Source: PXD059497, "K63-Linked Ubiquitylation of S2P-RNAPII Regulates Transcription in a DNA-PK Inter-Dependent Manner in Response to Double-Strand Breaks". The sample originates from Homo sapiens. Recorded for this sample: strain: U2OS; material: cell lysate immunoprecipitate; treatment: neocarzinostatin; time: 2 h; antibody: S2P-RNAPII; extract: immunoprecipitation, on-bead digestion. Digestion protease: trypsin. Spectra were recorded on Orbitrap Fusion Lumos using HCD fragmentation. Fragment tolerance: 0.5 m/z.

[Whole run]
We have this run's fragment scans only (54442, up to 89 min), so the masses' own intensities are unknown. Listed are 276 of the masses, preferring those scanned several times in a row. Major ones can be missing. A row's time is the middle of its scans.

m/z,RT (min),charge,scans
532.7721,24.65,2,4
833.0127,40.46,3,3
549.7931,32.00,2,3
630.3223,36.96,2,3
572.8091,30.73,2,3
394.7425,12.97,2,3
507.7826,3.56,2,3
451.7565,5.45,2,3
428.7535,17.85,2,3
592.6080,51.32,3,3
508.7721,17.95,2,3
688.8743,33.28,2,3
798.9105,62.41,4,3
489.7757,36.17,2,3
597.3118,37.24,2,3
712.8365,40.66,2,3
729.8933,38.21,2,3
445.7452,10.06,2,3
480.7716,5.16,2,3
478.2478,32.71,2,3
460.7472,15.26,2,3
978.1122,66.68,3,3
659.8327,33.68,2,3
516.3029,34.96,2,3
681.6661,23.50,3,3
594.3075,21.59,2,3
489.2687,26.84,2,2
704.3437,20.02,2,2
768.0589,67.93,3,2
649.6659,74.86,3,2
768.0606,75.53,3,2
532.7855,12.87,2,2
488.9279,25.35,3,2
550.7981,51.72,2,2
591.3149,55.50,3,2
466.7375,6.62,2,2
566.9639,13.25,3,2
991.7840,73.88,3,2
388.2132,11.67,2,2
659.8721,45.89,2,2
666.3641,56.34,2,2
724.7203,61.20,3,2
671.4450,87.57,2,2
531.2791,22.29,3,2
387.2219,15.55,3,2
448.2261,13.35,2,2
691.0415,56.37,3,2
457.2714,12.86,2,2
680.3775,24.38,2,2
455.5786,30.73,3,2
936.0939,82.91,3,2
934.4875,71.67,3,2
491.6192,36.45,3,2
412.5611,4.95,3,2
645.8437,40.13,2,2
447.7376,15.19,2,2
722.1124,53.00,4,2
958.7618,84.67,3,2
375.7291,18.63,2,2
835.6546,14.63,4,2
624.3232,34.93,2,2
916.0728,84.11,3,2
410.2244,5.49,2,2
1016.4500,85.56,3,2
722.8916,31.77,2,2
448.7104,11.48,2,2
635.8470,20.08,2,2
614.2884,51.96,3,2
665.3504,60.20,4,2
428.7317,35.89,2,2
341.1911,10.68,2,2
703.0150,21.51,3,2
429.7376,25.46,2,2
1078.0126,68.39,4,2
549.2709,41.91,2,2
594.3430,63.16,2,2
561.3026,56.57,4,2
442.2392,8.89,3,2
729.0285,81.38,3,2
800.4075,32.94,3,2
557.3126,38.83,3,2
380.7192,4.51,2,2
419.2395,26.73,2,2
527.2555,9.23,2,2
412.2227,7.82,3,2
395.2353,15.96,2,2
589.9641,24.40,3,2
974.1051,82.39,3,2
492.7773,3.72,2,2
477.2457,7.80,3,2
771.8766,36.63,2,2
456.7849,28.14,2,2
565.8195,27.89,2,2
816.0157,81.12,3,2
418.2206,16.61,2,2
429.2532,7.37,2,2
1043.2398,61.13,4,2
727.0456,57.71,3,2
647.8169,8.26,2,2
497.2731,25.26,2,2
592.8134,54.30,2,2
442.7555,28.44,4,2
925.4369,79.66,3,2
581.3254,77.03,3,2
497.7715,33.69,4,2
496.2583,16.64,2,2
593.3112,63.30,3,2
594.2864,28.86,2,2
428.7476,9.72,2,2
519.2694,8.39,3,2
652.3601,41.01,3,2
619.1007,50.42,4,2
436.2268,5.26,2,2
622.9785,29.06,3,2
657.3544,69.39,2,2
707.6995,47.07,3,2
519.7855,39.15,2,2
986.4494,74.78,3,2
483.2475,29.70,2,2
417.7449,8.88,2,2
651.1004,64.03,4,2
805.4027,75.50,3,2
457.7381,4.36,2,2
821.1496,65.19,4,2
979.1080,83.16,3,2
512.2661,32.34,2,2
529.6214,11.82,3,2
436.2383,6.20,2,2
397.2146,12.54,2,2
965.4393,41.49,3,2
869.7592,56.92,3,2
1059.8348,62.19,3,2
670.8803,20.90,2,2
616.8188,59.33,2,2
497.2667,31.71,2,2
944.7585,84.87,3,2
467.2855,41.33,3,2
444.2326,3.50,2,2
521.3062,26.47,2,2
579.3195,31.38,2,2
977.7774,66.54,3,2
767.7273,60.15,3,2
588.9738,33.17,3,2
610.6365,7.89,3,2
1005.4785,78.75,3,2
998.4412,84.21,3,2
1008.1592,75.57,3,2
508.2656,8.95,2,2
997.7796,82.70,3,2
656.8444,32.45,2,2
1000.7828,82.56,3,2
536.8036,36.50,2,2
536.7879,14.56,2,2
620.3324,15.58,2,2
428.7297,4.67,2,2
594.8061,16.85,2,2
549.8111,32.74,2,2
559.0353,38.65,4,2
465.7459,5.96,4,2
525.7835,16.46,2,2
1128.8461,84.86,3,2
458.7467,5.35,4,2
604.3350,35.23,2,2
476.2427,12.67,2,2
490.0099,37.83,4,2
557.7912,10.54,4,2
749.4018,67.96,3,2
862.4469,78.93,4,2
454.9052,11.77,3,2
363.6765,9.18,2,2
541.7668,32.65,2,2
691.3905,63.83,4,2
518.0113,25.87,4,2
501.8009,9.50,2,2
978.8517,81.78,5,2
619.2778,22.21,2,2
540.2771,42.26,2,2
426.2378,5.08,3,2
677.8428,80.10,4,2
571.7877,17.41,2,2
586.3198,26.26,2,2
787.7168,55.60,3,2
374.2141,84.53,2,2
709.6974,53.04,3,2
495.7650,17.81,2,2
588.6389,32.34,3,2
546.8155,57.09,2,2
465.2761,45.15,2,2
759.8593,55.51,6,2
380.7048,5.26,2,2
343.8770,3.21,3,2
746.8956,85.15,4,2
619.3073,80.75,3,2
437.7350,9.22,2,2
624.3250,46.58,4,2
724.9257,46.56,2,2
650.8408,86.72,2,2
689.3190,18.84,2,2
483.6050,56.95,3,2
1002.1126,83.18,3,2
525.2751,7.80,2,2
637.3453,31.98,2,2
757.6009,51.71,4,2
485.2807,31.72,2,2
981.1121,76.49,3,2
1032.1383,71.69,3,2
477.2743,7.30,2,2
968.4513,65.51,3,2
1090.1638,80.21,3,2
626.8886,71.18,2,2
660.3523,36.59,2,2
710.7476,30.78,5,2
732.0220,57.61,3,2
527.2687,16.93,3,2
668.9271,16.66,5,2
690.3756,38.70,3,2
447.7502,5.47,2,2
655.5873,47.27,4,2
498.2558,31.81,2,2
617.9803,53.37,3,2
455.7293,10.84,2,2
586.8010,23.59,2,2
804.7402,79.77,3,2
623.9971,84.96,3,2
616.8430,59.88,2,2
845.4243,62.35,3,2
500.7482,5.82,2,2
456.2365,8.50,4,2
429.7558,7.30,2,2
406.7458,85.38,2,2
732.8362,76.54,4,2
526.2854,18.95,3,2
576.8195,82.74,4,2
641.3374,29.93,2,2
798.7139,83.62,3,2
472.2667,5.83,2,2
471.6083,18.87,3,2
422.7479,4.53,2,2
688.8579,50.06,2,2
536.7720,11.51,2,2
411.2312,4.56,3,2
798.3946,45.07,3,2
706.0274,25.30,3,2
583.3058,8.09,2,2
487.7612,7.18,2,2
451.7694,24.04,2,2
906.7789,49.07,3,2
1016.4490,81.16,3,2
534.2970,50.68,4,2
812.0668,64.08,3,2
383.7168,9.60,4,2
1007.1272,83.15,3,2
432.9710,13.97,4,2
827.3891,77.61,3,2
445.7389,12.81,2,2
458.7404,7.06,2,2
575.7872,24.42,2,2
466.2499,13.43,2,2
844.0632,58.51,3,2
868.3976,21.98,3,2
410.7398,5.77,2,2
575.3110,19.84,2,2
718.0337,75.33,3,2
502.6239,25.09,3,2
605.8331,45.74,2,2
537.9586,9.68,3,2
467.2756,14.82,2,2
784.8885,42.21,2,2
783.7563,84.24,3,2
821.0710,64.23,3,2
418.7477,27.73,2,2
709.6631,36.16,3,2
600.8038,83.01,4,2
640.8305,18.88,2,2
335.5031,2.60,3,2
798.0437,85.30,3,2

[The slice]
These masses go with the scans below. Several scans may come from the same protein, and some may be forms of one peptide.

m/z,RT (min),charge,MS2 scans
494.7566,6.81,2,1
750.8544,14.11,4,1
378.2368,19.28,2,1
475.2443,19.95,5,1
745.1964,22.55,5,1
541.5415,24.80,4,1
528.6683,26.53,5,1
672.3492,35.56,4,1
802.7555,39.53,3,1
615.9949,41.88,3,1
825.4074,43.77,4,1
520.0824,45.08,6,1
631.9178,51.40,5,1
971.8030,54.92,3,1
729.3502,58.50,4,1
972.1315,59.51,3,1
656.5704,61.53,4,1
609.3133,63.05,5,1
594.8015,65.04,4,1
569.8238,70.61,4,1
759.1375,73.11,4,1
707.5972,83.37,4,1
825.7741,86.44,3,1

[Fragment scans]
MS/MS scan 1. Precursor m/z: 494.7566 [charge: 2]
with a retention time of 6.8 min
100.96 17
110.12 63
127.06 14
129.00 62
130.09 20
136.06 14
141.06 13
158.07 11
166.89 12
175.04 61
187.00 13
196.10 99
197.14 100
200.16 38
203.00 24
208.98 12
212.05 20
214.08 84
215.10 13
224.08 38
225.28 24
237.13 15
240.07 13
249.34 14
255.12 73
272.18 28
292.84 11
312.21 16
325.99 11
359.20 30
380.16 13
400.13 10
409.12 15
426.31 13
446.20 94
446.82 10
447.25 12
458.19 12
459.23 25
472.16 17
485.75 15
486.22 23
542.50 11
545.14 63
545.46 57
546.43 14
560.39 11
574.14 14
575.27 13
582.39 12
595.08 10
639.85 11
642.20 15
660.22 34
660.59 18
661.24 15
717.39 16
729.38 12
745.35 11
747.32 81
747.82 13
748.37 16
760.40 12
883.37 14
Proposed peptide: QLSDVSSPR
Match probability: 99%
Source protein: Ankycorbin (RAI14, Q9P0K7)
Explained peaks:
100.96 a1
158.07 y1-NH3
175.04 y1
214.08 a2
224.08 b2-H2O or y4^2+
255.12 y2-NH3
272.18 y2
312.21 b3-NH3
359.20 y3
446.20 y4
485.75 precursor-H2O^2+
545.14 y5
660.22 y6
717.39 b7
747.32 y7

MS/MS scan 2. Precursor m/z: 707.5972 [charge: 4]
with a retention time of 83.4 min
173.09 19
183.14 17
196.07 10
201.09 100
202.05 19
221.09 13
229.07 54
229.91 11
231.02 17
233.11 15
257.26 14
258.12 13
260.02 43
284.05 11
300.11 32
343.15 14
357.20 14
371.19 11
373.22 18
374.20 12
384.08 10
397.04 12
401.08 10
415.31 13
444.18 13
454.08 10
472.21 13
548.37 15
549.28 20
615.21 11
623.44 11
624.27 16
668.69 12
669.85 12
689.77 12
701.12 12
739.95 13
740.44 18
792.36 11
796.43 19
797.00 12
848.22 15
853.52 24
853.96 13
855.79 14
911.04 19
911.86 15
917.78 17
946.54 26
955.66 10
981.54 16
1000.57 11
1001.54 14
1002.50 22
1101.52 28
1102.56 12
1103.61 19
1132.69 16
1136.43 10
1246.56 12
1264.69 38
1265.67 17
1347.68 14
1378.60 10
Proposed peptide: SGDLAEQFLDDSTALYTFAESYKKK
Match probability: 99%
Source protein: Pleckstrin-2 (PLEK2, Q9NYT0)
Explained peaks:
257.26 y2-H2O
260.02 b3
373.22 b4
444.18 b5
548.37 y4-H2O
853.52 y7
1000.57 y8
1101.52 y9
1102.56 y9 M+1
1264.69 y10
1265.67 y10 M+1

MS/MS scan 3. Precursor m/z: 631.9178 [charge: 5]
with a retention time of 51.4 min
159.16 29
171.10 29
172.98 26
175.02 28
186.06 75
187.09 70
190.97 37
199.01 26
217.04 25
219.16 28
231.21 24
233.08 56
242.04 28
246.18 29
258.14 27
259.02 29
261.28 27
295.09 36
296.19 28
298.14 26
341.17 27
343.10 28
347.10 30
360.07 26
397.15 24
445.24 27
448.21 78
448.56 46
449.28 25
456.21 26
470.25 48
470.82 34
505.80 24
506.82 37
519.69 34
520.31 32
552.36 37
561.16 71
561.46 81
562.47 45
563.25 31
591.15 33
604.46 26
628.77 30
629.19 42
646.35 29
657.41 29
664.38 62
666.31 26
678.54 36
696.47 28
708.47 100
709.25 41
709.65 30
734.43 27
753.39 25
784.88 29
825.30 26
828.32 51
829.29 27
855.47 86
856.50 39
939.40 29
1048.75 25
Proposed peptide: LKHYGPGWVSMANAGKDTN[+0.9840]GSQFFITTVK
Match probability: 75%
Not ruled out: LKHYGPGWVSMAN[+0.9840]AGKDTNGSQFFITTVK (10%); LKHYGPGWVSMANAGKDTNGSQ[+0.9840]FFITTVK (5%)
Source protein: Peptidyl-prolyl cis-trans isomerase B (PPIB, P23284)
Explained peaks (first sequence):
159.16 immonium W
242.04 b2
246.18 y2
347.10 y3
448.21 y4
470.25 b8^2+
519.69 b9^2+
561.46 y5
664.38 b12^2+
696.47 b6
708.47 y6
753.39 b7
855.47 y7
856.50 y7 M+1
939.40 b8

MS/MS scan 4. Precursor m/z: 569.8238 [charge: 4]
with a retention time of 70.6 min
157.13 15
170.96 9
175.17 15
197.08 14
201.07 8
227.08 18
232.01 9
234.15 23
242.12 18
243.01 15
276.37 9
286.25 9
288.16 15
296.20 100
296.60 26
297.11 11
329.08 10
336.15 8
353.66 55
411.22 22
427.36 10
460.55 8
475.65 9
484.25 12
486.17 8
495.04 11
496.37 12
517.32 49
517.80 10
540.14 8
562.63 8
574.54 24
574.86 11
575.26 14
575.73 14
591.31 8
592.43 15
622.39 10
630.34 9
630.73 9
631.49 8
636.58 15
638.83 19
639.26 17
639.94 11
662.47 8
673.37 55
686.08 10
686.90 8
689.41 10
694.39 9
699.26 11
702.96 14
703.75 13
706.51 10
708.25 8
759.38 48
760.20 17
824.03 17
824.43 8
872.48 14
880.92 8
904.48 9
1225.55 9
Proposed peptide: KLQFLELQKDLVDDFRIR
Match probability: 99%
Source protein: RAD50-interacting protein 1 (RINT1, Q6NUQ1)
Explained peaks:
175.17 y1
242.12 b2
288.16 y2
296.20 y4^2+
353.66 y5^2+
411.22 y6^2+
517.32 b4
562.63 b14^3+
575.26 y9^2+
591.31 y4
622.39 b10^2+
630.34 b5
636.58 y15^3+
638.83 y10^2+
702.96 y11^2+
759.38 b6 or y12^2+
824.03 y13^2+
872.48 b7
880.92 y14^2+

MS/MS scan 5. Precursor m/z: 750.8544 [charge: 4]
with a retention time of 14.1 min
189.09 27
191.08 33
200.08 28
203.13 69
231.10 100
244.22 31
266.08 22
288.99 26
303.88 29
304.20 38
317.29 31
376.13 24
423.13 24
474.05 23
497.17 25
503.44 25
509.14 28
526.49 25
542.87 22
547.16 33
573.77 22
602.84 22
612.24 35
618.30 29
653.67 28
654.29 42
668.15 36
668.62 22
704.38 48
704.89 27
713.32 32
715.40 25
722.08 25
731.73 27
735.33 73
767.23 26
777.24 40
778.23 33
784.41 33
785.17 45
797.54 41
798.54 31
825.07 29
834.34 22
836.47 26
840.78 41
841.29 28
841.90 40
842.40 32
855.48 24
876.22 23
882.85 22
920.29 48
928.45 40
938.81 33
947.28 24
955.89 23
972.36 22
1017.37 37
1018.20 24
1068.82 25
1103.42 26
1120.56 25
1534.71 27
Proposed peptide: TEENKIQHNGNC[+57.0215]QLNEENLSTKTEAV
Match probability: 90%
Source protein: Splicing regulatory glutamine/lysine-rich protein 1 (SREK1, Q8WXA9)
Explained peaks:
189.09 y2
203.13 a2
231.10 b2
474.05 b4
547.16 y5
713.32 b12^2+
715.40 b6
735.33 y7
777.24 b13^2+
785.17 b20^3+
825.07 b14-H2O^2+
834.34 b14^2+
955.89 b16^2+ or b25-H2O^3+

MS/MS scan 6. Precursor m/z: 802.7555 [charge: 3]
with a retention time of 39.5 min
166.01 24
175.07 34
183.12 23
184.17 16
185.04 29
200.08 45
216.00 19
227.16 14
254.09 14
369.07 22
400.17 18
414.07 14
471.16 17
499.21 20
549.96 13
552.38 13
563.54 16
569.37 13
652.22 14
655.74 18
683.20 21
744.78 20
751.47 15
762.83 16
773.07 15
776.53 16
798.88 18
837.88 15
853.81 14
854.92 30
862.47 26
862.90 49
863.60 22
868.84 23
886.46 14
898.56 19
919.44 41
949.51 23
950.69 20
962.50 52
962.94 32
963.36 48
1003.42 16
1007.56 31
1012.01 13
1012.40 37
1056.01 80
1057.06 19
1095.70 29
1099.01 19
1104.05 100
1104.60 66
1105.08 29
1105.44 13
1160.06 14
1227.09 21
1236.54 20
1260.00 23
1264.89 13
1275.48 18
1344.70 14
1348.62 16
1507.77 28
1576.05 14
Proposed peptide: AQPSVSLGAAYRAQPSASLGVGYR
Match probability: 90%
Source protein: RNA-binding protein 14 (RBM14, Q96PK6)
Explained peaks:
175.07 y1
183.12 b2-NH3
200.08 b2
552.38 b6-H2O
683.20 b7
751.47 y7
762.83 y14^2+
798.88 y15^2+
862.47 y17^2+
919.44 y18^2+ or b19-H2O^2+
962.50 y19^2+
1012.40 y20^2+
1056.01 y21^2+
1104.05 y22^2+
1344.70 y13-NH3
1507.77 y14-NH3

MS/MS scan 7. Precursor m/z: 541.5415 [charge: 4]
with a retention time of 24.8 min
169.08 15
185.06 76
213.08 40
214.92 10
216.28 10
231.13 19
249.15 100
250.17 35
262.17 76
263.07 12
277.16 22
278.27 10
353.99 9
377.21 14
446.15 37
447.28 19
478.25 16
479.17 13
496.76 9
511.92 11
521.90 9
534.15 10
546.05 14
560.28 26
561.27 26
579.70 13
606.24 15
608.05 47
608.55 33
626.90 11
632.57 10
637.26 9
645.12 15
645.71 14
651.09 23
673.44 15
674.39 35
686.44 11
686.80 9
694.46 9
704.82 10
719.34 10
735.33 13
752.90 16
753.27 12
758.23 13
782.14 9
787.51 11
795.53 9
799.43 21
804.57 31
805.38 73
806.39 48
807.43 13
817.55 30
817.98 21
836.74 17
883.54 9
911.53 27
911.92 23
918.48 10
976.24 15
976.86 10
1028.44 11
Proposed peptide: VLEGMEVVRKVESTKTDSR
Match probability: 99%
Source protein: Peptidyl-prolyl cis-trans isomerase B (PPIB, P23284)
Explained peaks:
185.06 a2
213.08 b2
262.17 y2
377.21 y3
478.25 y4
511.92 y9^2+
606.24 y5
608.05 y16^3+
752.90 y13^2+
758.23 b7
817.55 y14^2+
911.53 y16^2+
976.24 y17^2+

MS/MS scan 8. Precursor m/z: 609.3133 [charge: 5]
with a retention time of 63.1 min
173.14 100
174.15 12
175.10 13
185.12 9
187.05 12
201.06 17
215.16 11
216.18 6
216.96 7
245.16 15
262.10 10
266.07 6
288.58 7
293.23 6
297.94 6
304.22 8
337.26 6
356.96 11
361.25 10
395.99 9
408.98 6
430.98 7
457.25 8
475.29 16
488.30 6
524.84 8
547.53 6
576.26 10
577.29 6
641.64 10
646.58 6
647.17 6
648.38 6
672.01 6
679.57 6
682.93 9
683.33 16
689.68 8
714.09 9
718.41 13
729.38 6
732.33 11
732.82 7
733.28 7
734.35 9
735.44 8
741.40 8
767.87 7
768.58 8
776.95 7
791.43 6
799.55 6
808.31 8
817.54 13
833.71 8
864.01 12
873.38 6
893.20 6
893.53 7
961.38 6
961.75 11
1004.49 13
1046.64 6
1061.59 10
Proposed peptide: SLEDVTAEYIHKAEHEKLMQLTNVSR as its M+1 isotope
Match probability: 99%
Source protein: Ankycorbin (RAI14, Q9P0K7)
Explained peaks:
173.14 a2
175.10 y1
201.06 b2
245.16 y2-NH3
262.10 y2
361.25 y3
457.25 y4-H2O
475.29 y4
576.26 y5
729.38 b13^2+
817.54 y7
833.71 y21^3+
1061.59 y9

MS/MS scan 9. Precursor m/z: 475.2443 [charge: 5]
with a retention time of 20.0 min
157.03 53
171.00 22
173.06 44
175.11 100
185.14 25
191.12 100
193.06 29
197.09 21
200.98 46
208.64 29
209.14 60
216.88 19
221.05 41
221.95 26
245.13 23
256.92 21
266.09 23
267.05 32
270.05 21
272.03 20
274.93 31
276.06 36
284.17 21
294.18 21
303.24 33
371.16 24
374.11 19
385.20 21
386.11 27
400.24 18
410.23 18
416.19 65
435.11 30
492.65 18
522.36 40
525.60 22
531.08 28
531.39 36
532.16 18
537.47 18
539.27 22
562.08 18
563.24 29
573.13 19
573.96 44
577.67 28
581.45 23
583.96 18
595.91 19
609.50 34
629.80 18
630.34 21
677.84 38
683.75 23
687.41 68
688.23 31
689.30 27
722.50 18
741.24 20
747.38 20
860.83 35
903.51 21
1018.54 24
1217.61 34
Proposed peptide: RIDEINKELN[+0.9840]QVMEQLGDAR
Match probability: 50%
Not ruled out: RIDEINKELNQ[+0.9840]VMEQLGDAR (15%); R[+0.9840]IDEINKELNQVMEQLGDAR (10%); RIDEINKELNQVMEQLGDAR as its M+1 isotope (5%); something unlisted (20%)
Source protein: Structural maintenance of chromosomes protein 1A (SMC1A, Q14683)
Explained peaks (first sequence):
157.03 y1-H2O
175.11 y1
193.06 b3^2+
270.05 b2
371.16 b6^2+
385.20 b3
400.24 y4-H2O
531.39 y5
573.96 y10^2+
677.84 b11^2+
741.24 b6
1018.54 y9

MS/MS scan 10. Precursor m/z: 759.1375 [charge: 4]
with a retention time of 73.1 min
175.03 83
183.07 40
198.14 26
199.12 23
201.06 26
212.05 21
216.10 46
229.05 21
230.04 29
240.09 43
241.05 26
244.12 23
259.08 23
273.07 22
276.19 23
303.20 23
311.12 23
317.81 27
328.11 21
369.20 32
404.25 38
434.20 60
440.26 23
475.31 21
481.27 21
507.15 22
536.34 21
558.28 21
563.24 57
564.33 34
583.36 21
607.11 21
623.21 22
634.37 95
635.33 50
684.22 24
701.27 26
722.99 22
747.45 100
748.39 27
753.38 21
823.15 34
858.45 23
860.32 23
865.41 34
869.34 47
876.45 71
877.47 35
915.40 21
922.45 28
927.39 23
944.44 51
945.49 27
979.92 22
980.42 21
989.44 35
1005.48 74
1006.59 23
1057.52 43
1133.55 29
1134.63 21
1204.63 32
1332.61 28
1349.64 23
Proposed peptide: SKEQEVNELLQKFQQAQEELAEMKR
Match probability: 99%
Source protein: Ankycorbin (RAI14, Q9P0K7)
Explained peaks:
175.03 y1
198.14 b2-H2O
216.10 b2
303.20 y2
317.81 y5^2+
328.11 b3-NH3
434.20 y3
563.24 y4
634.37 y5
635.33 y5 M+1
684.22 b6-NH3
701.27 b6
747.45 y6
748.39 y6 M+1
858.45 y7-H2O
876.45 y7
877.47 y7 M+1
915.40 b15^2+
927.39 b8-NH3
944.44 b8
945.49 b8 M+1
989.44 y16^2+
1005.48 y8
1006.59 y8 M+1
1057.52 b9
1133.55 y9
1134.63 y9 M+1
1204.63 y10
1332.61 y11

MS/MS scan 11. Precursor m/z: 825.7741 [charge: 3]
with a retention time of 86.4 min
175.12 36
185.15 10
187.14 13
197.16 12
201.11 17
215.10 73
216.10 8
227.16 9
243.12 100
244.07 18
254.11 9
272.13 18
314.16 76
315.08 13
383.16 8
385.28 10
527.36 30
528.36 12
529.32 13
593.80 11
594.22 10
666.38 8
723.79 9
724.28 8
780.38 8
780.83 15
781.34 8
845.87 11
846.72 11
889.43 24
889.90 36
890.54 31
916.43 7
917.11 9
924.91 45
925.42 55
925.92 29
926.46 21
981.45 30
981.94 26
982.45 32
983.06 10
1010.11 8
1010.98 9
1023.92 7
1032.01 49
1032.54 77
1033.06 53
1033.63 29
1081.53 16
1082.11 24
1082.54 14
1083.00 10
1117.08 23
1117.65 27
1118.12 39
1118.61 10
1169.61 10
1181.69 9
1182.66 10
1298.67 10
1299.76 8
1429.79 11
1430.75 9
Proposed peptide: LEAVTLASMLMEENFLRPVGVR
Match probability: 99%
Source protein: Pleckstrin-2 (PLEK2, Q9NYT0)
Explained peaks:
175.12 y1
215.10 a2
243.12 b2
314.16 b3
385.28 a4
527.36 y5
528.36 y5 M+1
529.32 y9^2+
593.80 y10^2+ or y15^3+
666.38 y6-NH3
723.79 y12^2+
780.83 y13^2+
845.87 y14^2+
889.90 y15^2+
916.43 b9
924.91 y16^2+
981.45 y17^2+
1032.01 y18^2+
1081.53 y19^2+
1117.08 y20^2+
1169.61 y10-NH3
1181.69 y21^2+
1298.67 y11-NH3
1299.76 y11-NH3 M+1

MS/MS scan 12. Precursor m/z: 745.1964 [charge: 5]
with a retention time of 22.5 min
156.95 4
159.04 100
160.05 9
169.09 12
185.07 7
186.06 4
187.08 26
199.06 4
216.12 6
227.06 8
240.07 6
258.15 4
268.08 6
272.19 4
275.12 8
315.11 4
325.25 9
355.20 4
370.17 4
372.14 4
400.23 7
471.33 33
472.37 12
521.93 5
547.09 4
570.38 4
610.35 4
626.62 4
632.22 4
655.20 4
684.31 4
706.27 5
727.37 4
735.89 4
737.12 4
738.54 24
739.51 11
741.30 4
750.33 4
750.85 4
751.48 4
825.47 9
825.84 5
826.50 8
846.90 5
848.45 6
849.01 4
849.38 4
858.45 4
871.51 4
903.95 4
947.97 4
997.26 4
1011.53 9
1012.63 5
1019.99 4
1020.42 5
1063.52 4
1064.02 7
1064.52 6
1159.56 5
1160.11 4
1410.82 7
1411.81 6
Proposed peptide: SVSGSPEPAAKKPPAPPSPVQSQSPSTNWSPAVPVKK
Match probability: 90%
Source protein: Serine/arginine repetitive matrix protein 1 (SRRM1, Q8IYB3)
Explained peaks:
159.04 immonium W
169.09 b2-H2O
187.08 b2
275.12 y2
400.23 b5-H2O
471.33 y4
472.37 y4 M+1
570.38 y5
738.54 y7
739.51 y7 M+1
741.30 b8
825.47 y8
1011.53 b11 or y9
1159.56 y22^2+
1410.82 y13
1411.81 y13 M+1

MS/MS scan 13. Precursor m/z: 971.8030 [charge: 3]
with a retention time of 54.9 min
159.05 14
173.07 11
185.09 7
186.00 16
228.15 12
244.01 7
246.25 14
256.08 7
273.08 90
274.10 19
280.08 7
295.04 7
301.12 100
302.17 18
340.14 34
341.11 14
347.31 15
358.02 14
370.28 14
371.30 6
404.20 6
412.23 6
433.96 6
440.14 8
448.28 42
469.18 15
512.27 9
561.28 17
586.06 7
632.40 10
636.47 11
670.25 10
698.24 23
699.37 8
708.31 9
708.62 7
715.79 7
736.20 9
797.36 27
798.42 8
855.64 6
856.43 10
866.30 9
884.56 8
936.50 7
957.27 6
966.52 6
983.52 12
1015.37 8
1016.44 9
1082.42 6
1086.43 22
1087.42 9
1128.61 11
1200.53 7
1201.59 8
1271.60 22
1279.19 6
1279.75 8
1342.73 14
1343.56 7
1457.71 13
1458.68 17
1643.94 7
Proposed peptide: HYGPGWVSMANAGKDTNGSQFFITTVK
Match probability: 99%
Source protein: Peptidyl-prolyl cis-trans isomerase B (PPIB, P23284)
Explained peaks:
159.05 immonium W
228.15 y2-H2O or b4^2+
246.25 y2
273.08 a2
301.12 b2
340.14 b3-H2O
347.31 y3
358.02 b3
448.28 y4
512.27 b5
561.28 y5
636.47 b12^2+
670.25 a6
698.24 b6
699.37 b6 M+1
708.31 y6
736.20 b21^3+
797.36 b7
798.42 b7 M+1
856.43 a8 or b24^3+
983.52 y8
1015.37 b9 or y19^2+
1086.43 b10
1087.42 b10 M+1
1200.53 b11
1201.59 y22^2+
1271.60 b12
1342.73 y12
1343.56 y12 M+1
1457.71 y13

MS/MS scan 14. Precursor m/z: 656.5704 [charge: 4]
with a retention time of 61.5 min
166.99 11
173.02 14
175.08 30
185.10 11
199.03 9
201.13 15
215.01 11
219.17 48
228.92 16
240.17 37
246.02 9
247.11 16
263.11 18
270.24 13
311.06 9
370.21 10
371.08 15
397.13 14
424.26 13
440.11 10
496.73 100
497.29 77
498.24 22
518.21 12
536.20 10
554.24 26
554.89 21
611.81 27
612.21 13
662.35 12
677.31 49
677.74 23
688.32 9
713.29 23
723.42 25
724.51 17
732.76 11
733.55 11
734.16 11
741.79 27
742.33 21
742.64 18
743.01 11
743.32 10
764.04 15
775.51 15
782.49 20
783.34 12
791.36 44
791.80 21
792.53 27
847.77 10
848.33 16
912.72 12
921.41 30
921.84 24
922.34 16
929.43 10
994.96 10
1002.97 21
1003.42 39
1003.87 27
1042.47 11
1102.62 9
Proposed peptide: VFDEKYFLVEMDDLRPENHAR
Match probability: 99%
Source protein: Scm-like with four MBT domains protein 1 (SFMBT1, Q9UHJ3)
Explained peaks:
175.08 y1
219.17 a2
247.11 b2
496.73 y8^2+
497.29 y4
498.24 y4 M+1
611.81 y10^2+
677.31 y11^2+
723.42 y6
782.49 b6
783.34 b6 M+1
791.36 y13^2+
848.33 y14^2+
921.41 y15^2+
929.43 b7
1003.42 y16^2+
1042.47 b8

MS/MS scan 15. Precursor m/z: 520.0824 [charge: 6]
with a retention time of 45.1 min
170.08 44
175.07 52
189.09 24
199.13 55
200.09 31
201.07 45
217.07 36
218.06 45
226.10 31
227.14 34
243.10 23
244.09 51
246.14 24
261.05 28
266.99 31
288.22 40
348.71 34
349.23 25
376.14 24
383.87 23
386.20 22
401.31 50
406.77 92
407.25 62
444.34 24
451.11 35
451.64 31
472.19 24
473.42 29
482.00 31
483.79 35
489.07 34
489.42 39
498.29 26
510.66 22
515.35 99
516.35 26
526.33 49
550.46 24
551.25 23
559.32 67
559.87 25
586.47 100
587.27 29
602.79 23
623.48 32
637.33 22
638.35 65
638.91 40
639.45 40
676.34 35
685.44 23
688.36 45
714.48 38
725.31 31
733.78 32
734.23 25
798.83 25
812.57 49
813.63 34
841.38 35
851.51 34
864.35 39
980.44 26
Proposed peptide: NMKDAKDKLESEMEDAYHEHQANLLR
Match probability: 99%
Source protein: Splicing factor, proline- and glutamine-rich (SFPQ, P23246)
Explained peaks:
175.07 y1
218.06 a2
246.14 b2
288.22 y2
401.31 y3
472.19 b4-NH3
498.29 y4-NH3
515.35 y4
516.35 y4 M+1
586.47 y5
688.36 b6
714.48 y6
798.83 y13^2+
851.51 y7
864.35 y14^2+
980.44 y8

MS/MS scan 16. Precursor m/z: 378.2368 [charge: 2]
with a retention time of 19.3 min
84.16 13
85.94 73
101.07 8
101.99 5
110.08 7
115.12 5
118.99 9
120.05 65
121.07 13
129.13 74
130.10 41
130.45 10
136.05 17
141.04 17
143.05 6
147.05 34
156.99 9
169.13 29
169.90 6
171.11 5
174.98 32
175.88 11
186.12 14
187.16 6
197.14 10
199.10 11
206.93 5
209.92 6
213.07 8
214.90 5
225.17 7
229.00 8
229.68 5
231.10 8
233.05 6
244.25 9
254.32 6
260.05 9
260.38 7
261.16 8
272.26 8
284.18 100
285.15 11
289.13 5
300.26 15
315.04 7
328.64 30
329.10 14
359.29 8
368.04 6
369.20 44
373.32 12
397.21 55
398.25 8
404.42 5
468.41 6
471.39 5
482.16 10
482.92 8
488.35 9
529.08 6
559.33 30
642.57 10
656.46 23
Proposed peptide: VPADLLK
Match probability: 90%
Not ruled out: VLAIDPK (5%)
Explained peaks (first sequence):
85.94 immonium L/I
129.13 y1-H2O
147.05 y1
169.13 a2
197.14 b2
260.05 y2
369.20 precursor-H2O^2+
373.32 y3
471.39 y4-NH3
488.35 y4
559.33 y5
656.46 y6

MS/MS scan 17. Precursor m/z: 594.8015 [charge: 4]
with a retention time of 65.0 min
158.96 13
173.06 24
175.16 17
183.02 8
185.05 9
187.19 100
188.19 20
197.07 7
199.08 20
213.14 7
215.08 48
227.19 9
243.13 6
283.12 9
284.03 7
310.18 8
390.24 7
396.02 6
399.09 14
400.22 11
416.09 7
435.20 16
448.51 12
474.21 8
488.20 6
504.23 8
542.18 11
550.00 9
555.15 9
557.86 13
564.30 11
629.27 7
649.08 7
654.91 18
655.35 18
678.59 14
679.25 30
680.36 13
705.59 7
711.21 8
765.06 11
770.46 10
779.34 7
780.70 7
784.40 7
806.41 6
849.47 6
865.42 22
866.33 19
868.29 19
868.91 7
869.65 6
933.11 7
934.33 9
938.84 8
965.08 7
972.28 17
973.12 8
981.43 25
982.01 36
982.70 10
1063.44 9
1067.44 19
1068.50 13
Proposed peptide: TLEAPEGIRDKVSDWDEFLR
Match probability: 99%
Source protein: Scm-like with four MBT domains protein 1 (SFMBT1, Q9UHJ3)
Explained peaks:
158.96 immonium W
175.16 y1
187.19 a2
197.07 b2-H2O
215.08 b2
435.20 y3
542.18 b10^2+
564.30 y4
655.35 b12^2+
678.59 y17^3+
679.25 y5
680.36 y5 M+1
705.59 y11^2+
849.47 b15^2+
865.42 y6
868.29 y14^2+
933.11 y15^2+
981.43 y16^2+
1067.44 y8
1068.50 y8 M+1

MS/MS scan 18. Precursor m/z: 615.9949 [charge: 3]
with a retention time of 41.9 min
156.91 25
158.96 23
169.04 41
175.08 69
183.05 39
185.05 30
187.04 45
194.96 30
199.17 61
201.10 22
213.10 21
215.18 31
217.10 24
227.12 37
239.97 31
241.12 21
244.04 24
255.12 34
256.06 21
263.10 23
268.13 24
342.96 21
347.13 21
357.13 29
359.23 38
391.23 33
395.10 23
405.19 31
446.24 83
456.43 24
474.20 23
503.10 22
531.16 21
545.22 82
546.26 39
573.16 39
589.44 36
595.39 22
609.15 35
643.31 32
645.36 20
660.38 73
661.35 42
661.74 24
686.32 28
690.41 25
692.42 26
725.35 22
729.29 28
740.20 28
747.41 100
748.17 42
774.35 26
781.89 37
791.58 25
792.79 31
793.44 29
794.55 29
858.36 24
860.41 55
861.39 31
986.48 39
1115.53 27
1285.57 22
Compared with scan 1, this peptide measures about 857.46 Da heavier. The peaks in common include that scan's y1, y3, y4 and y7.
Proposed peptide: APPPPISPTQLSDVSSPR
Match probability: 99%
Source protein: Ankycorbin (RAI14, Q9P0K7)
Explained peaks:
169.04 b2
175.08 y1
359.23 y3
446.24 y4
545.22 y5 or y10^2+
573.16 b6
660.38 b7 or y6
729.29 y7-H2O
747.41 y7
858.36 b9
860.41 y8
861.39 y8 M+1
986.48 b10

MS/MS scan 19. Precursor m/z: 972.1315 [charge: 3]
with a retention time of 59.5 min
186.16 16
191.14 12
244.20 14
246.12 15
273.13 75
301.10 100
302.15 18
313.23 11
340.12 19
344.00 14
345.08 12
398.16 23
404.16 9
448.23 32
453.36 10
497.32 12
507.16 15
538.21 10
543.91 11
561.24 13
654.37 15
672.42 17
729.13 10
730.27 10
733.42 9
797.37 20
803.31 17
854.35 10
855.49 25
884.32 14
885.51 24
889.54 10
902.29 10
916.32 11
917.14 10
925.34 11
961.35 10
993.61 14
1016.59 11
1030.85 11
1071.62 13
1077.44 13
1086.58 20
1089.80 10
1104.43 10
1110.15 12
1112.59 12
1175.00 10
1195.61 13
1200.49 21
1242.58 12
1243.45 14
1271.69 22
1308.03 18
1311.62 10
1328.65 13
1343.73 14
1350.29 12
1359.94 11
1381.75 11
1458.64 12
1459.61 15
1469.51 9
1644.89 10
Relative to scan 13, the neutral mass is about 0.99 Da heavier. Shared peaks include scan 13's b2, b7, b10, b11, b12, y2, y4 and y5.
Proposed peptide: HYGPGWVSMANAGKDTN[+0.9840]GSQFFITTVK
Match probability: 75%
Not ruled out: HYGPGWVSMANAGKDTNGSQ[+0.9840]FFITTVK (25%)
Source protein: Peptidyl-prolyl cis-trans isomerase B (PPIB, P23284)
Explained peaks (first sequence):
246.12 y2
273.13 a2
301.10 b2
340.12 b3-H2O
448.23 y4
543.91 b10^2+
561.24 y5
672.42 y12^2+
729.13 b14^2+
797.37 b7
855.49 y7
884.32 b8
885.51 b17-H2O^2+
1030.85 b20^2+
1086.58 b10
1104.43 b21^2+
1200.49 b11
1242.58 y11
1271.69 b12
1308.03 y25^2+
1328.65 b13
1343.73 y12
1458.64 y13

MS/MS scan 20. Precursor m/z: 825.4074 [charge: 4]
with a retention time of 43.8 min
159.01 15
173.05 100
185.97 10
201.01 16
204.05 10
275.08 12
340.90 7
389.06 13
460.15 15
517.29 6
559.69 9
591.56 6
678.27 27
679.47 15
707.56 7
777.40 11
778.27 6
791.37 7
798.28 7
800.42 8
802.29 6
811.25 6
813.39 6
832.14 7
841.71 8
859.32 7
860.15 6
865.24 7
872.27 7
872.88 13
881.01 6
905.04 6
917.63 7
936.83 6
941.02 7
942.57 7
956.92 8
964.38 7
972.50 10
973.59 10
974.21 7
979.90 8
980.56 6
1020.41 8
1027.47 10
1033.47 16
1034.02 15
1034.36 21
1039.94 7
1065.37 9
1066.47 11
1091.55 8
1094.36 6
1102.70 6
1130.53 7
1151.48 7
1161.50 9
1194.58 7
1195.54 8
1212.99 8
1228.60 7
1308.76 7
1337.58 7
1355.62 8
Proposed peptide: SIYGERFPDENFKLKHYGPGWVSMANAGK
Match probability: 99%
Source protein: Peptidyl-prolyl cis-trans isomerase B (PPIB, P23284)
Explained peaks:
159.01 immonium W
173.05 a2
185.97 y2-H2O or y4-H2O^2+
201.01 b2
204.05 y2
275.08 y3
389.06 y4
460.15 y5
559.69 y11^2+
678.27 y7
777.40 y8
778.27 y8 M+1
802.29 y15^2+
841.71 b21^3+
972.50 b16-H2O^2+
1020.41 y10
1033.47 y27^3+
1065.37 b9
1091.55 b18^2+
1194.58 b10
1337.58 y13

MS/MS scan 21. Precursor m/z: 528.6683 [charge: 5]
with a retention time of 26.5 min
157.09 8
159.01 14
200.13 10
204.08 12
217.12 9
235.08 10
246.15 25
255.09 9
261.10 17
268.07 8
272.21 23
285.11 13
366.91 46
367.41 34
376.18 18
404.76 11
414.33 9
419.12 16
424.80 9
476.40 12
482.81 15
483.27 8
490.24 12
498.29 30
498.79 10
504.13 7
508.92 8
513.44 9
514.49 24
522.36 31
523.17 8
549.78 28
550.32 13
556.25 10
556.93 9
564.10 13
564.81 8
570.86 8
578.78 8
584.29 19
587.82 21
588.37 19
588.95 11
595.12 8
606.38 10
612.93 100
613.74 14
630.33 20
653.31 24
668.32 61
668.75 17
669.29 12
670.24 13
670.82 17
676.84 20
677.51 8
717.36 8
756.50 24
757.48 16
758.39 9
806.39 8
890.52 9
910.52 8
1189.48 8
Proposed peptide: FHRVIKDFMIQGGDFTRGDGTGGK
Match probability: 99%
Source protein: Peptidyl-prolyl cis-trans isomerase B (PPIB, P23284)
Explained peaks:
204.08 y2
261.10 y3
285.11 b2
419.12 y5
424.80 y9^2+
498.29 y10^2+
522.36 b8^2+
578.78 b9-H2O^2+
584.29 y12^2+
587.82 b9^2+
612.93 y13^2+
653.31 b5
676.84 y14^2+
756.50 b13-H2O^2+

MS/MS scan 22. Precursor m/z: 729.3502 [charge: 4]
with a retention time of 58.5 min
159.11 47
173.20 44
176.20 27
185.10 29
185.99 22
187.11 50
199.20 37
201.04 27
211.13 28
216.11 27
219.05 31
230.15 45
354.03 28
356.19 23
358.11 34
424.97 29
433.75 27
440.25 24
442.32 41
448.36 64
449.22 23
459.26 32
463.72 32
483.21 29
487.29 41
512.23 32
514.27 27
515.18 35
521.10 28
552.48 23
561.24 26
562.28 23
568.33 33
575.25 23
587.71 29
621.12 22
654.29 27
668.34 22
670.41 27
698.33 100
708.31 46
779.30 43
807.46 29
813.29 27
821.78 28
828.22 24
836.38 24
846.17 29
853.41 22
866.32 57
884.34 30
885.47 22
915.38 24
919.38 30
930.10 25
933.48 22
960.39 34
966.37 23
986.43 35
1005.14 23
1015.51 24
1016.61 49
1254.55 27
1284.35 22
Proposed peptide: HYGPGWVSMANAGKDTN[+0.9840]GSQFFITTVK
Match probability: 45%
Not ruled out: HYGPGWVSMAN[+0.9840]AGKDTNGSQFFITTVK (40%); something unlisted (15%)
Source protein: Peptidyl-prolyl cis-trans isomerase B (PPIB, P23284)
Explained peaks (first sequence):
159.11 immonium W
358.11 b3
448.36 y4
449.22 y4 M+1
512.23 b5
561.24 y5
698.33 b6
708.31 y6
779.30 b7-H2O
853.41 y24^3+
884.34 b8
915.38 y17^2+
966.37 b19^2+
1015.51 b9
1254.55 b12-NH3

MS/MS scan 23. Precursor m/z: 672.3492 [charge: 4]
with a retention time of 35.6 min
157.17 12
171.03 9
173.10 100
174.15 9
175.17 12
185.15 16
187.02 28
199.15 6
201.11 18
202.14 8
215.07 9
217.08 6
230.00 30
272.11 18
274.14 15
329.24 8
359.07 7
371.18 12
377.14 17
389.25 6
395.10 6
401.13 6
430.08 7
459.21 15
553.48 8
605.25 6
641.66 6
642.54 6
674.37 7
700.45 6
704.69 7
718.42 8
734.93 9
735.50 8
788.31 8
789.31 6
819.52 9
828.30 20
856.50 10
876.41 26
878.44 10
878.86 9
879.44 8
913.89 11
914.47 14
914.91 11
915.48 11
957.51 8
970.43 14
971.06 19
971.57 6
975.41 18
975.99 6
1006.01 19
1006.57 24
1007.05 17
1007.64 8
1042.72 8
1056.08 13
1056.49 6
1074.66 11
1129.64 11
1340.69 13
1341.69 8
Proposed peptide: TVDNFVALATGEKGFGYKNSKFHR
Match probability: 99%
Source protein: Peptidyl-prolyl cis-trans isomerase B (PPIB, P23284)
Explained peaks:
173.10 a2
175.17 y1
201.11 b2
230.00 y3^2+
430.08 b4
459.21 y3
642.54 y10^2+
674.37 y5
734.93 y12^2+
788.31 y6
828.30 y14^2+
878.44 y15^2+
913.89 y16^2+
970.43 y17^2+
1006.01 y18^2+
1340.69 y11
1341.69 y11 M+1

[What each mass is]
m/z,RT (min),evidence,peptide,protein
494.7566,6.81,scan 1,QLSDVSSPR,RAI14
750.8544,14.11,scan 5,TEENKIQHNGNC[+57.0215]QLNEENLSTKTEAV,SREK1
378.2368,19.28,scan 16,VPADLLK,-
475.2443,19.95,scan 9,RIDEINKELN[+0.9840]QVMEQLGDAR (modification uncertain),SMC1A
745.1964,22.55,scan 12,SVSGSPEPAAKKPPAPPSPVQSQSPSTNWSPAVPVKK,SRRM1
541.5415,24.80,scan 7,VLEGMEVVRKVESTKTDSR,PPIB
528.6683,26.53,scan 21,FHRVIKDFMIQGGDFTRGDGTGGK,PPIB
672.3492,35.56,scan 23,TVDNFVALATGEKGFGYKNSKFHR,PPIB
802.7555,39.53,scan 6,AQPSVSLGAAYRAQPSASLGVGYR,RBM14
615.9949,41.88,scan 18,APPPPISPTQLSDVSSPR,RAI14
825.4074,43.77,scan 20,SIYGERFPDENFKLKHYGPGWVSMANAGK,PPIB
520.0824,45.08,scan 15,NMKDAKDKLESEMEDAYHEHQANLLR,SFPQ
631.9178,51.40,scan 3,LKHYGPGWVSMANAGKDTN[+0.9840]GSQFFITTVK (site uncertain),PPIB
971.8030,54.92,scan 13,HYGPGWVSMANAGKDTNGSQFFITTVK,PPIB
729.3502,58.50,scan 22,HYGPGWVSMANAGKDTN[+0.9840]GSQFFITTVK (site uncertain),PPIB
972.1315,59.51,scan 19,HYGPGWVSMANAGKDTN[+0.9840]GSQFFITTVK (site uncertain),PPIB
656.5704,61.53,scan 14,VFDEKYFLVEMDDLRPENHAR,SFMBT1
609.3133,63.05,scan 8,SLEDVTAEYIHKAEHEKLMQLTNVSR as its M+1 isotope,RAI14
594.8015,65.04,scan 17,TLEAPEGIRDKVSDWDEFLR,SFMBT1
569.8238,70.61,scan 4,KLQFLELQKDLVDDFRIR,RINT1
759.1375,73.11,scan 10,SKEQEVNELLQKFQQAQEELAEMKR,RAI14
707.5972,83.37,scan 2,SGDLAEQFLDDSTALYTFAESYKKK,PLEK2
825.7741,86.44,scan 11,LEAVTLASMLMEENFLRPVGVR,PLEK2

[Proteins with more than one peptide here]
- Scans 1, 8, 10 and 18: 4 peptides of Ankycorbin (RAI14, Q9P0K7). These scans cover residues 275-292, 667-692 and 844-868 of its 980 residues.
- Scans 2 and 11: 2 peptides of Pleckstrin-2 (PLEK2, Q9NYT0). These scans cover residues 178-199 and 206-230 of its 353 residues.
- Scans 3, 7, 13, 19, 20, 21, 22 and 23: 6 peptides of Peptidyl-prolyl cis-trans isomerase B (PPIB, P23284). These scans cover residues 72-158 and 172-190 of its 216 residues.
- Scans 14 and 17: 2 peptides of Scm-like with four MBT domains protein 1 (SFMBT1, Q9UHJ3). These scans cover residues 116-135 and 300-320 of its 866 residues.